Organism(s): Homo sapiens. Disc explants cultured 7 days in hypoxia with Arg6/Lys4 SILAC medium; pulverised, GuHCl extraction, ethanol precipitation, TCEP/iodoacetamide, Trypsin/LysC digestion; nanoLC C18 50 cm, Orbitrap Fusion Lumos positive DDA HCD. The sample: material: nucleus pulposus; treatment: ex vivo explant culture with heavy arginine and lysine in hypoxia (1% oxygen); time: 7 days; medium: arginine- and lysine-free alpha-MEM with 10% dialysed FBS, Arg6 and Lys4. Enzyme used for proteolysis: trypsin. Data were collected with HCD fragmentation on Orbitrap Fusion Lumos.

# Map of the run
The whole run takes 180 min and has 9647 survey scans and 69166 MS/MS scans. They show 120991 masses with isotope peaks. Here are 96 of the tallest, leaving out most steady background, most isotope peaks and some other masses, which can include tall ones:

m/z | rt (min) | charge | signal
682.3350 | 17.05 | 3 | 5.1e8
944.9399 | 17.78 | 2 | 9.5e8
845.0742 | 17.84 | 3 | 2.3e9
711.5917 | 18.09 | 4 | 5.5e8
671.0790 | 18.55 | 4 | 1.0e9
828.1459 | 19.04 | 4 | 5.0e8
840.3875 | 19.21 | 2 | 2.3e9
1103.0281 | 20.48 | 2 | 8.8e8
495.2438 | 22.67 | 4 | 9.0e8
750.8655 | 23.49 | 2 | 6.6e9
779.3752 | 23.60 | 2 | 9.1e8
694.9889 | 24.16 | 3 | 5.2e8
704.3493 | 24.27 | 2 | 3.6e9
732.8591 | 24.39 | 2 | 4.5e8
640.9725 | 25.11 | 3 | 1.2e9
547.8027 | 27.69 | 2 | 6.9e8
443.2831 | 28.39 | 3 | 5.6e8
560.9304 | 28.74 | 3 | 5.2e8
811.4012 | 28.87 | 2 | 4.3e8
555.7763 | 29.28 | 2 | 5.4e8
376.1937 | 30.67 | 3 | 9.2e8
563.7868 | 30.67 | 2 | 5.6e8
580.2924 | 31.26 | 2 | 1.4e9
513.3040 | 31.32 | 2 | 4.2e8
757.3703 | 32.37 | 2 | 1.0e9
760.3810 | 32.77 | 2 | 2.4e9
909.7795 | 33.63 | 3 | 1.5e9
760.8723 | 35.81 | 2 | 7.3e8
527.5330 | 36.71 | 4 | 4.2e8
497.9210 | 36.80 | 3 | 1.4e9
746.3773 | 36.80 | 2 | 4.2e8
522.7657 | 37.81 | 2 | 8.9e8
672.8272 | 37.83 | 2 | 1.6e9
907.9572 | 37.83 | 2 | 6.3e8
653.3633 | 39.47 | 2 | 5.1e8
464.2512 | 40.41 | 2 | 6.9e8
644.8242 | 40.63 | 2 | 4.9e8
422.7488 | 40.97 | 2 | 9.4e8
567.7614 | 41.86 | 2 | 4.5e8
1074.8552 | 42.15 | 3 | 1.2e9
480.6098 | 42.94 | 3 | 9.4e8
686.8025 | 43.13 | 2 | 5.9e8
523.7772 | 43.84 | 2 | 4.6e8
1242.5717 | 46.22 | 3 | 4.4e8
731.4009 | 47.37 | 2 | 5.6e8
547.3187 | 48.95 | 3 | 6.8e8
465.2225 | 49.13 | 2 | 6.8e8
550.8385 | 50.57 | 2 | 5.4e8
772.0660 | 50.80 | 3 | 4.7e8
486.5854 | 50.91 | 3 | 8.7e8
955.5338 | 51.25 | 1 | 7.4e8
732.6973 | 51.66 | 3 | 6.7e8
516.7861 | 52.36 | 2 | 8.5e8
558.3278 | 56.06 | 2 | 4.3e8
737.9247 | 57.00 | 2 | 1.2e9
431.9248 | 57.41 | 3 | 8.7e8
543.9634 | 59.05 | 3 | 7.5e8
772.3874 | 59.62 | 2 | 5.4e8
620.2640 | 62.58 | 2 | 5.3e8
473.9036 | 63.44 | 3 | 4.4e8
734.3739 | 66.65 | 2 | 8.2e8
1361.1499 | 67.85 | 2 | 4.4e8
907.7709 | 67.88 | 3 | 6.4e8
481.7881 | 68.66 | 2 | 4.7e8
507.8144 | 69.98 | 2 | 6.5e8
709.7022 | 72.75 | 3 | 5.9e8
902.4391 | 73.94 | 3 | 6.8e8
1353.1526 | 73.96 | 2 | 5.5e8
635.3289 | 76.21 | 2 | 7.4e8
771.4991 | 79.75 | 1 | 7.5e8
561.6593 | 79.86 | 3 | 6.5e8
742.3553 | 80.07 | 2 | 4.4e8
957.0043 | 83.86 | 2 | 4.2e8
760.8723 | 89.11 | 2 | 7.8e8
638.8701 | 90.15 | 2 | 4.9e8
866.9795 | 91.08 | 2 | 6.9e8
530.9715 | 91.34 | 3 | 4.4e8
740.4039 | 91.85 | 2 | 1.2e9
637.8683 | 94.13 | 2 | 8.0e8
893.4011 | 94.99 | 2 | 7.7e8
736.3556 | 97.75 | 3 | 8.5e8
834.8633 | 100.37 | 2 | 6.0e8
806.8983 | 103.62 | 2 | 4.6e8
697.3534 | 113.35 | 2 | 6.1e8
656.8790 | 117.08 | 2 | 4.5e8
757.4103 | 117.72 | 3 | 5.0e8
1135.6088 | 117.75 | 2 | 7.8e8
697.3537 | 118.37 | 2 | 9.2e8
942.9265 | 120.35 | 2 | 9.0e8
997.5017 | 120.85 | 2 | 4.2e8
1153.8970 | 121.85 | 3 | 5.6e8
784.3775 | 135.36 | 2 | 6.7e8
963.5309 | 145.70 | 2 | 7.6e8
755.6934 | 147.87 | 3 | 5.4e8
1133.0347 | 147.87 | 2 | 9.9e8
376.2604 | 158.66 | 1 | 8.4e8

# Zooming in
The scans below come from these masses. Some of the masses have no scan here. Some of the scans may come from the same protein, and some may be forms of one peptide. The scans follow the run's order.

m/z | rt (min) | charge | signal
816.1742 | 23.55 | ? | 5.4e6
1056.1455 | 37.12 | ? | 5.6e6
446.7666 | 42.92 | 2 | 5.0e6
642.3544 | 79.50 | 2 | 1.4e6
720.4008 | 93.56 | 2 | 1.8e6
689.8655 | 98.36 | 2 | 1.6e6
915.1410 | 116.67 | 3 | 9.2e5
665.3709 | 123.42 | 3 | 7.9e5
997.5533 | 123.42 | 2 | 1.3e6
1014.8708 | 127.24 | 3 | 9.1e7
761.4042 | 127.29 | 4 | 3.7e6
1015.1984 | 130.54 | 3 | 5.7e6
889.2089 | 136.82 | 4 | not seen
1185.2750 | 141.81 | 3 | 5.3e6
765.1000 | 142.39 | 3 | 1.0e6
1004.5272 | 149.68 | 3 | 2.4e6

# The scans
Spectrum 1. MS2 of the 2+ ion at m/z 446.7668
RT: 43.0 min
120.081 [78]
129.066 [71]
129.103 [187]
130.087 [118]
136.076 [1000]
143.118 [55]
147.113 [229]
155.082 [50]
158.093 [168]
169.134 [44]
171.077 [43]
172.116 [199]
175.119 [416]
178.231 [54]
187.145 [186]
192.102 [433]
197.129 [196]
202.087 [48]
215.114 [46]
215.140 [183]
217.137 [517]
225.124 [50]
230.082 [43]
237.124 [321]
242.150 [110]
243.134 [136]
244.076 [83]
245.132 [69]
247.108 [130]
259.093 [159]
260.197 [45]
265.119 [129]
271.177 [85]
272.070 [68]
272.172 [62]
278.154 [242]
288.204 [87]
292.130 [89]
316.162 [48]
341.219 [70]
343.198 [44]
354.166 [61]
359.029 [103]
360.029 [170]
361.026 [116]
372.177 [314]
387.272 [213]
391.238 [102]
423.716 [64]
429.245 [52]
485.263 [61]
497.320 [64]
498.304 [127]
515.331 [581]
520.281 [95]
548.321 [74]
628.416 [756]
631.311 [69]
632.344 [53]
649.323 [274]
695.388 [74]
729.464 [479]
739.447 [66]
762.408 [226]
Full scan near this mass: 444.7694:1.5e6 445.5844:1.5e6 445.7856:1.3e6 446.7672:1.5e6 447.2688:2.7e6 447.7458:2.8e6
ID: YTIQVLR
Conf.: firm
From: Fibronectin (FN1, P02751)
Peaks accounted for: imm. Y (136.076); y1-NH3 (158.093); y1 (175.119); int. TI-CO (187.145); int. TI-H2O (197.129); int. TI (215.140); a2 (237.124); int. IQ (242.150); b2-H2O (247.108); b2 (265.119); y2-NH3 (271.177); y2 (288.204); int. IQV (341.219); int. TIQ (343.198); y3 (387.272); y4-H2O (497.320); y4-NH3 (498.304); y4 (515.331); y5 (628.416); y6 (729.464)

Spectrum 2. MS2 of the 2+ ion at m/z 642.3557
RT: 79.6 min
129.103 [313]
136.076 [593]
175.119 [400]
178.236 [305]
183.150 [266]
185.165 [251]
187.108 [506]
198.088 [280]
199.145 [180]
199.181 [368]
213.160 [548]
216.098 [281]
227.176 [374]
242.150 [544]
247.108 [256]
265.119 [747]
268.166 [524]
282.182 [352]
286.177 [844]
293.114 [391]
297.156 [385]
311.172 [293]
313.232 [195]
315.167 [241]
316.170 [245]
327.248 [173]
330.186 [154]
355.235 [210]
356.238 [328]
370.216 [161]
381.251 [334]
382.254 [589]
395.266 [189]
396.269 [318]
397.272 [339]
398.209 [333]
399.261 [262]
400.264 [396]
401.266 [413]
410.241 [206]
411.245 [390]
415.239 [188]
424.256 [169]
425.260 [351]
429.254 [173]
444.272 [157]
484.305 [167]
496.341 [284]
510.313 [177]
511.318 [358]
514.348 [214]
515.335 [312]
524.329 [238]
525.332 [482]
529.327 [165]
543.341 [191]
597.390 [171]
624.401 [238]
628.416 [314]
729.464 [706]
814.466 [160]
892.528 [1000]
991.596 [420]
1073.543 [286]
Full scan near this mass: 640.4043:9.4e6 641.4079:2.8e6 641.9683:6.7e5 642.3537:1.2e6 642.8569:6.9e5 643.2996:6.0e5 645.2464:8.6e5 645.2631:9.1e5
Compared with scan 1, this peptide measures about 391.18 Da heavier. The peaks in common include that scan's y1, y4, y5 and y6.
ID: EYVYTIQVLR
Conf.: firm
From: Fibronectin (FN1, P02751)
Peaks accounted for: imm. Y (136.076); y1 (175.119); a2 (265.119); b2 (293.114); y4 (515.335); y5 (628.416); y6 (729.464); y7 (892.528); y8 (991.596)

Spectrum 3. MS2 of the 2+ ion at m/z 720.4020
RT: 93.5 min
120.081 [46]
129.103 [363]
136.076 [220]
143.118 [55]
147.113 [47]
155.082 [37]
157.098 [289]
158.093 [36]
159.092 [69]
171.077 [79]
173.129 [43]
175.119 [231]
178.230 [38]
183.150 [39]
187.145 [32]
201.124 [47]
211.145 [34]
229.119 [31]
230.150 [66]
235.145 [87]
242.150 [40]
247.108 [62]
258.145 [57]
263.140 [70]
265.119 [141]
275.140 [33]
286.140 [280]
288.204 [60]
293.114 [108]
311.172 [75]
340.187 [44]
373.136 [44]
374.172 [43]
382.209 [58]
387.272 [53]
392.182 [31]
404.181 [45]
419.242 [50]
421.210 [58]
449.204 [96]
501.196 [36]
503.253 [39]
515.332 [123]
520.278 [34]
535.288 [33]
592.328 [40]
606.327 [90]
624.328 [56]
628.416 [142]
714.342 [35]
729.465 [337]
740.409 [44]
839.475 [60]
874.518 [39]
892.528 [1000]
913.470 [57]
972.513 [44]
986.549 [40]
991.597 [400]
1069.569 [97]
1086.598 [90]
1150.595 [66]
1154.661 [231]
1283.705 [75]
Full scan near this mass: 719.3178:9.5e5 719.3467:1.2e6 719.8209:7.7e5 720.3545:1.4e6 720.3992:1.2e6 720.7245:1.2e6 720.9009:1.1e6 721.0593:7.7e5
Against scan 2, this peptide measures about 156.09 Da heavier. Recurring here: scan 2's y1, y4, y5, y6, y7 and y8. Shifted by that mass: scan 2's b2 to 449.204 (b4 here).
ID: GVEYVYTIQVLR
Conf.: firm
From: Fibronectin (FN1, P02751)
Peaks accounted for: a2 (129.103); imm. Y (136.076); b2 (157.098); y1-NH3 (158.093); y1 (175.119); int. VE-CO (201.124); int. VE (229.119); int. YV-CO (235.145); int. IQ (242.150); int. YT-H2O (247.108); a3 (258.145); int. YV (263.140); int. YT (265.119); b3 (286.140); y2 (288.204); int. EY (293.114); int. VEY-H2O (374.172); y3 (387.272); int. VEY (392.182); a4 (421.210); b4 (449.204); y4 (515.332); y5 (628.416); y6 (729.465); y7-H2O (874.518); y7 (892.528); y8 (991.597); y9 (1154.661); y10 (1283.705)

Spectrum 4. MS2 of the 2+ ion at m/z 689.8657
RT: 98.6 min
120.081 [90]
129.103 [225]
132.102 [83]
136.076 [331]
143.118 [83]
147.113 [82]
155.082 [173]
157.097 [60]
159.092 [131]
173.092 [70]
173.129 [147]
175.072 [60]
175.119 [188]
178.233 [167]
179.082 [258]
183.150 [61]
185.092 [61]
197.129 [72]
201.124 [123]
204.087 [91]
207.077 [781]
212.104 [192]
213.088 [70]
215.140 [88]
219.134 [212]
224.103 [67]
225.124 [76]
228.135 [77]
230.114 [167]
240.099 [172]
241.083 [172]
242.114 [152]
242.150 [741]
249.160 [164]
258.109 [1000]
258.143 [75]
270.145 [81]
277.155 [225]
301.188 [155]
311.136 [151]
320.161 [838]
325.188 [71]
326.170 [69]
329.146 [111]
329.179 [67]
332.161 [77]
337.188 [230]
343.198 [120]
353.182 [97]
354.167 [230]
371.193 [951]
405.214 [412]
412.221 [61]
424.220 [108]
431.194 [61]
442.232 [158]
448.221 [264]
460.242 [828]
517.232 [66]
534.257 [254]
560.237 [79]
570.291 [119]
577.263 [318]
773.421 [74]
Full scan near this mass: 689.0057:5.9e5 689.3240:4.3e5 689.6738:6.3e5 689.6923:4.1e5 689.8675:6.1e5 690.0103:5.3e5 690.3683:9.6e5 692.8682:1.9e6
ID: ATGVFTTLQPGSSI
Conf.: good
From: Fibronectin (FN1, P02751)
Peaks accounted for: imm. F (120.081); y1 (132.102); b2-H2O (155.082); b2 (173.092); y2-H2O (201.124); b3-H2O (212.104); y2 (219.134); b3 (230.114); a4 (301.188); b4 (329.179); y5-H2O (442.232); y5 (460.242); y6-H2O (570.291); b8-H2O (773.421)

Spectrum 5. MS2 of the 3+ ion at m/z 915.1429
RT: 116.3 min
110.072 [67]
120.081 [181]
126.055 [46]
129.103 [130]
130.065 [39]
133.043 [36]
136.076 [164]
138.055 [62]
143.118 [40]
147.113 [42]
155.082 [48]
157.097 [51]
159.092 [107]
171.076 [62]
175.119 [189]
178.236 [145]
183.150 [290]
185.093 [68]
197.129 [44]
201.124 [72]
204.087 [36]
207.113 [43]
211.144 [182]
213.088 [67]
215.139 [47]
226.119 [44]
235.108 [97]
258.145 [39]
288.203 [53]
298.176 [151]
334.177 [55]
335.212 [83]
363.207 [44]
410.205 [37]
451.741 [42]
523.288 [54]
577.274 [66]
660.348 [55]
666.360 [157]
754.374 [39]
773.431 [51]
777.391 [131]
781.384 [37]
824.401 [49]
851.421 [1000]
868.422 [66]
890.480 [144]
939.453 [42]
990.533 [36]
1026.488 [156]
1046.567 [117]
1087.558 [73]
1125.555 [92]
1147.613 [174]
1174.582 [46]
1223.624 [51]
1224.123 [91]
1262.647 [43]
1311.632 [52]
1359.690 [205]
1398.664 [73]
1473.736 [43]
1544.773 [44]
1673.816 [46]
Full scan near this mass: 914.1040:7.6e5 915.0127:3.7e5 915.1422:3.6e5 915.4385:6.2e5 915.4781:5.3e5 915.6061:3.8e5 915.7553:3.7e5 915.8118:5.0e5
ID: PLSPPTNLHLEANPDTGVLTVSWER
Conf.: firm
From: Fibronectin (FN1, P02751)
Peaks accounted for: imm. H (110.072); imm. W (159.092); y1 (175.119); a2 (183.150); b2 (211.144); int. TGV (258.145); b3 (298.176); int. PPTN (410.205); int. PPTNL (523.288); y4 (577.274); int. PPTNLH (660.348); y6 (777.391); y7 (890.480); y9 (1046.567); y10 (1147.613); y22²⁺ (1223.624); y22²⁺ isotope (1224.123); y11 (1262.647); y12 (1359.690); y13 (1473.736); y14 (1544.773); y15 (1673.816)

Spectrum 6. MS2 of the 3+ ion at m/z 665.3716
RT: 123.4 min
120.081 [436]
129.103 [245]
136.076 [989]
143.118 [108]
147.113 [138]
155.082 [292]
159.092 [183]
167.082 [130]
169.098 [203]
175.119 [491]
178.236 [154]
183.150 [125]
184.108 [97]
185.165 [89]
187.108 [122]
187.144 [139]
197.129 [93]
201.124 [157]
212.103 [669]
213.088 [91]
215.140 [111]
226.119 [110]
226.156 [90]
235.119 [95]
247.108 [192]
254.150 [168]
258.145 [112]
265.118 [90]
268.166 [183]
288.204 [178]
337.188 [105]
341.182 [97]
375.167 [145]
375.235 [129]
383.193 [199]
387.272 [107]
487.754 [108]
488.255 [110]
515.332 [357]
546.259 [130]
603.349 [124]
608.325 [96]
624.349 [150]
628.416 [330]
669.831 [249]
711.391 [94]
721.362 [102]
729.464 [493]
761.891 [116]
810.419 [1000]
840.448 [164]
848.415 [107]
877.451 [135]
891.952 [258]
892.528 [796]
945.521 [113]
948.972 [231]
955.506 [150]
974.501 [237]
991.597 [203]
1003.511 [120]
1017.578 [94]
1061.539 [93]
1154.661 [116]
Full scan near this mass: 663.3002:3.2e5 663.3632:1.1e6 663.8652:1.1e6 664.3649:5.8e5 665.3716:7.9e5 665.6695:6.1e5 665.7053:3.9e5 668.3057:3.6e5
Compared with scan 3, this peptide measures about 554.30 Da heavier. Recurring here: scan 3's y2, y3, y4, y5, y6, y7, y8 and y9. Moved by the same mass: that scan's b3 to 840.448 (b9 here), b4 to 1003.511 (b10 here).
ID: VSGLTPGVEYVYTIQVLR
Conf.: firm
From: Fibronectin (FN1, P02751)
Peaks accounted for: imm. Y (136.076); b2-H2O (169.098); y1 (175.119); b2 (187.108); b3-H2O (226.119); int. PGV (254.150); int. SGL (258.145); y2 (288.204); int. PGVE (383.193); y3 (387.272); y4 (515.332); int. PGVEY (546.259); y5 (628.416); y6 (729.464); b9 (840.448); y7 (892.528); y8 (991.597); b10 (1003.511); y9 (1154.661)

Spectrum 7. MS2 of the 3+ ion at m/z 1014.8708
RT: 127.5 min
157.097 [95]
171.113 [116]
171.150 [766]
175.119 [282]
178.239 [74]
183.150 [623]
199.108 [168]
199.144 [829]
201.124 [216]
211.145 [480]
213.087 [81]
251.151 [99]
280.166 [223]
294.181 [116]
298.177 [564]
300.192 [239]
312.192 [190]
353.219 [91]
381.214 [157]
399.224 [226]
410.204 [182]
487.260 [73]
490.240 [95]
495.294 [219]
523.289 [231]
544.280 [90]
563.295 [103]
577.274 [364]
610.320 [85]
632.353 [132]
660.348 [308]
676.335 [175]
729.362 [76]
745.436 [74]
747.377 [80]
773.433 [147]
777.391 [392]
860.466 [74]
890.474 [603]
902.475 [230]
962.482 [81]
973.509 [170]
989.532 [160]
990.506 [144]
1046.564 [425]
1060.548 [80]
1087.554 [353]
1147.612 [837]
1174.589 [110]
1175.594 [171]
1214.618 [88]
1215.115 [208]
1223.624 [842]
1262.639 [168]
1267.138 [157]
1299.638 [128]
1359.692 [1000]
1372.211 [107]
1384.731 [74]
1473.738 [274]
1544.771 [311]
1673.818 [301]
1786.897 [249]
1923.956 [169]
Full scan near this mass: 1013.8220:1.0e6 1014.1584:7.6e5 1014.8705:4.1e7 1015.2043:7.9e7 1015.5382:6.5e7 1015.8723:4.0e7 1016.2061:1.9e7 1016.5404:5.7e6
Against scan 5, the neutral mass is about 299.18 Da heavier. The peaks in common include that scan's y9, y10, y11, y12, y13, y14, y15 and y22²⁺.
ID: VVTPLSPPTNLHLEANPDTGVLTVSWER
Conf.: firm
From: Fibronectin (FN1, P02751)
Peaks accounted for: int. GV (157.097); int. TP-CO (171.113); a2 (171.150); y1 (175.119); int. PL-CO (183.150); int. TP (199.108); b2 (199.144); int. VT (201.124); int. PL (211.145); int. PD (213.087); int. LH (251.151); int. VTP-H2O (280.166); int. TPL-H2O (294.181); int. VTP (298.177); b3 (300.192); int. TPL (312.192); int. TPLS (399.224); int. PPTN (410.204); y3 (490.240); int. PPTNL (523.289); int. PTNLH (563.295); y4 (577.274); int. PPTNLH (660.348); y6 (777.391); y7 (890.474); y17²⁺ (962.482); b19-NH3²⁺ (990.506); y9 (1046.564); y10 (1147.612); y22-H2O²⁺ (1214.618); y22-NH3²⁺ (1215.115); y22²⁺ (1223.624); y11 (1262.639); y23²⁺ (1267.138); y12 (1359.692); y25²⁺ (1372.211); y13 (1473.738); y14 (1544.771); y15 (1673.818); y16 (1786.897); y17 (1923.956)

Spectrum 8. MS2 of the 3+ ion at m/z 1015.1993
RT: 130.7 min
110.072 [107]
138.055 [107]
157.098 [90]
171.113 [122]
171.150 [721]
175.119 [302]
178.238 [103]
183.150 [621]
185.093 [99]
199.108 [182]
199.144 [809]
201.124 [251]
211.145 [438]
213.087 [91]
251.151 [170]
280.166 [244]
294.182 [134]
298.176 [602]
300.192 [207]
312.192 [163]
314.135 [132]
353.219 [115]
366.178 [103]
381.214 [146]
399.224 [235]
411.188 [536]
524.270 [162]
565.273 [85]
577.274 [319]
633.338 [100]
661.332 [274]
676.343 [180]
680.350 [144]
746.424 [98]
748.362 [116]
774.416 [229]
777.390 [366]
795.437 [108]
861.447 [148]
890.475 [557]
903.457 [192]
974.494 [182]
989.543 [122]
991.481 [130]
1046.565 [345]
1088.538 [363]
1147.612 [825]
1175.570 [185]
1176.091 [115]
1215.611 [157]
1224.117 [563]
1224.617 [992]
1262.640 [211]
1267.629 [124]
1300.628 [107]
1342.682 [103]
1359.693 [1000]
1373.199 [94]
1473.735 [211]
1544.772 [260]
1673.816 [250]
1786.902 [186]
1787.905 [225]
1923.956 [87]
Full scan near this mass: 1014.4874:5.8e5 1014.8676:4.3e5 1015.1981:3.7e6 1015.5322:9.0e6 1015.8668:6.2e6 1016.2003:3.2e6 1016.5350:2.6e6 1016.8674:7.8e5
Relative to scan 7, this peptide measures about 0.99 Da heavier. The peaks in common include that scan's y10, y11, y12, y13, y14, y15, y16 and y17. Shifted by that mass, divided by the ion's charge: that scan's y22²⁺ to 1224.117, y23²⁺ to 1267.629.
ID: VVTPLSPPTN[+0.9840]LHLEANPDTGVLTVSWER
Conf.: good
From: Fibronectin (FN1, P02751)
Peaks accounted for: imm. H (110.072); int. GV (157.098); int. TP-CO (171.113); a2 (171.150); y1 (175.119); int. PL-CO (183.150); int. SP (185.093); int. TP (199.108); b2 (199.144); int. VT (201.124); int. PL (211.145); int. PD (213.087); int. LH (251.151); int. VTP-H2O (280.166); int. TPL-H2O (294.182); int. VTP (298.176); b3 (300.192); int. TPL (312.192); int. PTN[+0.9840] (314.135); int. N[+0.9840]LH (366.178); int. TPLS (399.224); int. PPTN[+0.9840] (411.188); int. PPTN[+0.9840]L (524.270); y4 (577.274); int. PPTN[+0.9840]LH (661.332); y5 (676.343); y12²⁺ (680.350); y6 (777.390); y7 (890.475); y8 (989.543); y9 (1046.565); y10 (1147.612); y22-NH3²⁺ (1215.611); y22²⁺ (1224.117); y22²⁺ isotope (1224.617); y11 (1262.640); y23²⁺ (1267.629); y12 (1359.693); y13 (1473.735); y14 (1544.772); y15 (1673.816); y16 (1786.902); y16 isotope (1787.905); y17 (1923.956)

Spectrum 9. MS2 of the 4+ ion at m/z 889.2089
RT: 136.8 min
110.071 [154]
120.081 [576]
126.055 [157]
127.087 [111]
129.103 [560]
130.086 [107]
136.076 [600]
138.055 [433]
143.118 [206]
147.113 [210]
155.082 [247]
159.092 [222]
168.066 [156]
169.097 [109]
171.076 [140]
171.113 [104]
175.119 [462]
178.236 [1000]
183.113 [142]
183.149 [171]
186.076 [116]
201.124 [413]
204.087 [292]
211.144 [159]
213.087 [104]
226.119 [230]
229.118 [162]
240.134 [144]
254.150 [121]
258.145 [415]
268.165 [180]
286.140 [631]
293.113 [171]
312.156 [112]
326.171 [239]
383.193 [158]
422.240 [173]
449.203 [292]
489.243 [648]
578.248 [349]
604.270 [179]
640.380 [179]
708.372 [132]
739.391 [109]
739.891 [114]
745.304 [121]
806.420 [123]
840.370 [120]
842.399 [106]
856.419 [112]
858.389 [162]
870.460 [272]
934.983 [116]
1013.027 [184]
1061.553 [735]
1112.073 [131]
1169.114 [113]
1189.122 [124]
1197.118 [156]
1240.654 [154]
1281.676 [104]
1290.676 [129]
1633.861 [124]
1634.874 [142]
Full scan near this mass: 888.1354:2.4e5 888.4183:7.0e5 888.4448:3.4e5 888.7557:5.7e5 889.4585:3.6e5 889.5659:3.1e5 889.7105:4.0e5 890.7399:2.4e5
ID: EVTSDSGSIVVSGLTPGVEYVYTIQVLRDGQER
Conf.: good
From: Fibronectin (FN1, P02751)
Peaks accounted for: imm. Y (136.076); y1 (175.119); a2 (201.124); b2 (229.118); int. GSI-H2O (240.134); int. PGV (254.150); int. GSI (258.145); int. GVE (286.140); b3-H2O (312.156); int. PGVE (383.193); int. GVEY (449.203); y4 (489.243); y5 (604.270); y12²⁺ (739.391); y12²⁺ isotope (739.891); b8-H2O (745.304); b9-H2O (858.389); y14²⁺ (870.460); y15²⁺ (934.983); y17²⁺ (1013.027); y18²⁺ (1061.553); y19²⁺ (1112.073); y22²⁺ (1240.654); y23-NH3²⁺ (1281.676)

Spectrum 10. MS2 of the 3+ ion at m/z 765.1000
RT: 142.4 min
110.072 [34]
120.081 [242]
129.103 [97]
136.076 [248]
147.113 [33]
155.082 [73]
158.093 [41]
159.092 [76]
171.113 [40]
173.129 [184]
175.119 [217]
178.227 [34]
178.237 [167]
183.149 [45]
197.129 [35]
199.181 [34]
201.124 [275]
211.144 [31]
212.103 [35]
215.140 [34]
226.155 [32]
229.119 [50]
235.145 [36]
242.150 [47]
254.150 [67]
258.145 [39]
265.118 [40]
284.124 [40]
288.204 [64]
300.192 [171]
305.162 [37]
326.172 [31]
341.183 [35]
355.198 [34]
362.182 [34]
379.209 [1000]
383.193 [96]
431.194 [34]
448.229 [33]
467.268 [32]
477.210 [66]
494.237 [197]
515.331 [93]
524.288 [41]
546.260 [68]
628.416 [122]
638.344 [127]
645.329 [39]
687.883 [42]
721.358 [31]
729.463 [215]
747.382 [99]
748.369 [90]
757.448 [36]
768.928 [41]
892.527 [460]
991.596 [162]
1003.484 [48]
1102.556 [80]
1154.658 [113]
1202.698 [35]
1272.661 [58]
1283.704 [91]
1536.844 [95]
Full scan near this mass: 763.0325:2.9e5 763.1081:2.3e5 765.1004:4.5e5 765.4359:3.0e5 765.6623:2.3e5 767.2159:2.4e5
Relative to scan 6, this peptide measures about 299.19 Da heavier. The peaks in common include scan 6's y1, y2, y4, y5, y6, y7, y8 and y9.
ID: SIVVSGLTPGVEYVYTIQVLR
Conf.: firm
From: Fibronectin (FN1, P02751)
Peaks accounted for: imm. Y (136.076); int. PG (155.082); y1-NH3 (158.093); int. GL (171.113); a2 (173.129); y1 (175.119); int. LT-H2O (197.129); b2 (201.124); int. LT (215.140); int. VE (229.119); int. IQ (242.150); int. PGV (254.150); int. SGL (258.145); int. YT (265.118); y2 (288.204); b3 (300.192); int. TPGV (355.198); int. PGVE (383.193); y4 (515.331); int. PGVEY (546.260); y5 (628.416); int. PGVEYV (645.329); y6 (729.463); b8 (757.448); y13²⁺ (768.928); y7 (892.527); y8 (991.596); y9 (1154.658); y10 (1283.704); y13 (1536.844)

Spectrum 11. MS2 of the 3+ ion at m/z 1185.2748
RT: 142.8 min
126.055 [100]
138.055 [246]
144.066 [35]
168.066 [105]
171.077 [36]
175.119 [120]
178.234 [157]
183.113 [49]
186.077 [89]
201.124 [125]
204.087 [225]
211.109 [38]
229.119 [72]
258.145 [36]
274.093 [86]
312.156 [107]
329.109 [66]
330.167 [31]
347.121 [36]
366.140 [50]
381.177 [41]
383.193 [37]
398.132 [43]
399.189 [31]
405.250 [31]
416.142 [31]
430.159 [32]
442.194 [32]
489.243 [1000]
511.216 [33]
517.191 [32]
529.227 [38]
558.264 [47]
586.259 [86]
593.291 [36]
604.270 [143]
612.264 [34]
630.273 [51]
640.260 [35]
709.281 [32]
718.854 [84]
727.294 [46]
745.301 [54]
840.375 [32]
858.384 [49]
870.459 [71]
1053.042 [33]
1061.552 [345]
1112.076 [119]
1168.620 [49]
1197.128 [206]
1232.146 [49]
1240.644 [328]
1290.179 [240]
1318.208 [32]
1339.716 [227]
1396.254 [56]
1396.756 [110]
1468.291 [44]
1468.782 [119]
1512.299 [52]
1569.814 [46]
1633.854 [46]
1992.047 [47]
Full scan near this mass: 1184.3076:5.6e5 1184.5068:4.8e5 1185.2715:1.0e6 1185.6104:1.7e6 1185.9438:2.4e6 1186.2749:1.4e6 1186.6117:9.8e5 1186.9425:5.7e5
Same neutral mass as scan 9, in a different charge state, but 6 min later. Recurring here: that scan's b2, y1, y4, y5, y14²⁺, y18²⁺, y19²⁺ and y22²⁺.
ID: EVTSDSGSIVVSGLTPGVEYVYTIQVLRDGQER
Conf.: good
From: Fibronectin (FN1, P02751)
Peaks accounted for: y1 (175.119); a2 (201.124); b2-H2O (211.109); b2 (229.119); int. GSI (258.145); b3-H2O (312.156); b3 (330.167); int. SDSG (347.121); int. PGVE (383.193); b4-H2O (399.189); int. DGQE (430.159); y4 (489.243); y5-H2O (586.259); y5 (604.270); b8-H2O (745.301); b9-H2O (858.384); y14²⁺ (870.459); y18-NH3²⁺ (1053.042); y18²⁺ (1061.552); y19²⁺ (1112.076); y20²⁺ (1168.620); y21²⁺ (1197.128); y22²⁺ (1240.644); y23²⁺ (1290.179); y24²⁺ (1339.716); y25²⁺ (1396.254); y25²⁺ isotope (1396.756); y27²⁺ (1468.291); y27²⁺ isotope (1468.782)

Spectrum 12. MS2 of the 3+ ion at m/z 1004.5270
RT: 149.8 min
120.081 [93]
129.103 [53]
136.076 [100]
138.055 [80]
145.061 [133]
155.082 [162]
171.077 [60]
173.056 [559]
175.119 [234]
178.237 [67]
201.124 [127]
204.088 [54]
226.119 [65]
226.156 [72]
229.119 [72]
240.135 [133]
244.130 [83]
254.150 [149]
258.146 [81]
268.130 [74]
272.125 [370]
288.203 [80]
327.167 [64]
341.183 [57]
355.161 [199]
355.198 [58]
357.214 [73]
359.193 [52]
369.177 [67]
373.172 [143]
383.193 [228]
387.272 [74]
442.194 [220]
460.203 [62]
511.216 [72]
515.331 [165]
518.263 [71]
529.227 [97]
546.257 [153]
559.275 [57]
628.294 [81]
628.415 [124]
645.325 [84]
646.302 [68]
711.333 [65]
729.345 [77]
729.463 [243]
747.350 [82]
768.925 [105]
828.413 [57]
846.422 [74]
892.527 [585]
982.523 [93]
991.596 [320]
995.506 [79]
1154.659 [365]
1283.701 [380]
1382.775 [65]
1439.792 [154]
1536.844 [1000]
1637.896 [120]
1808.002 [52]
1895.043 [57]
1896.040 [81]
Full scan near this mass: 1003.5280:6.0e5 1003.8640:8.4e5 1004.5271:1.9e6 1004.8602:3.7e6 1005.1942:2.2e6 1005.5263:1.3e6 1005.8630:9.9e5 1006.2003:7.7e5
Compared with scan 10, the neutral mass is about 718.28 Da heavier. Shared peaks include scan 10's y5, y6, y7, y8, y9, y10, y13 and y13²⁺.
ID: [+43.0058]-EVTSDSGSIVVSGLTPGVEYVYTIQVLR
Conf.: good
From: Fibronectin (FN1, P02751)
Peaks accounted for: imm. Y (136.076); a1 (145.061); int. PG (155.082); b1 (173.056); y1 (175.119); int. VT (201.124); int. VE (229.119); int. GSI-H2O (240.135); a2 (244.130); int. PGV (254.150); int. GSI (258.146); b2 (272.125); y2 (288.203); b3-H2O (355.161); int. TPGV (355.198); int. GSIV (357.214); int. SGLT (359.193); b3 (373.172); int. PGVE (383.193); y3 (387.272); b4-H2O (442.194); b4 (460.203); y4 (515.331); int. PGVEY (546.257); y5 (628.415); int. PGVEYV (645.325); y6 (729.463); y13²⁺ (768.925); y7 (892.527); y8 (991.596); y9 (1154.659); y10 (1283.701); y11 (1382.775); y12 (1439.792); y13 (1536.844); y14 (1637.896); y16 (1808.002); y17 (1895.043); y17 isotope (1896.040)

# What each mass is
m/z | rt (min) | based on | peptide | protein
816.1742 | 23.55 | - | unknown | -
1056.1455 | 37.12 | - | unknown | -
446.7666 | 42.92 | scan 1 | YTIQVLR | FN1
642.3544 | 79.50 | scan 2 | EYVYTIQVLR | FN1
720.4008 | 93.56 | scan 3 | GVEYVYTIQVLR | FN1
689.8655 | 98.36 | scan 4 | ATGVFTTLQPGSSI | FN1
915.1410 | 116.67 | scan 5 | PLSPPTNLHLEANPDTGVLTVSWER | FN1
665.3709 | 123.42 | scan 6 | VSGLTPGVEYVYTIQVLR | FN1
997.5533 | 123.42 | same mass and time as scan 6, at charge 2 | VSGLTPGVEYVYTIQVLR | FN1
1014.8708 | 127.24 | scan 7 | VVTPLSPPTNLHLEANPDTGVLTVSWER | FN1
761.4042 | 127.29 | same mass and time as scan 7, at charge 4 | VVTPLSPPTNLHLEANPDTGVLTVSWER | FN1
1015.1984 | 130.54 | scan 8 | VVTPLSPPTN[+0.9840]LHLEANPDTGVLTVSWER | FN1
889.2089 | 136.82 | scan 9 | EVTSDSGSIVVSGLTPGVEYVYTIQVLRDGQER | FN1
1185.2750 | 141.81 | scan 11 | EVTSDSGSIVVSGLTPGVEYVYTIQVLRDGQER | FN1
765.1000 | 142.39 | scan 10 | SIVVSGLTPGVEYVYTIQVLR | FN1
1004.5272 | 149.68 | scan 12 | [+43.0058]-EVTSDSGSIVVSGLTPGVEYVYTIQVLR | FN1

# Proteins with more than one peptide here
- Scans 1, 2, 3, 4, 5, 6, 7, 8, 9, 10, 11 and 12: 10 peptides of Fibronectin (FN1, P02751). These scans cover residues 1078-1091, 1130-1162 and 1170-1197 of its 2477 residues.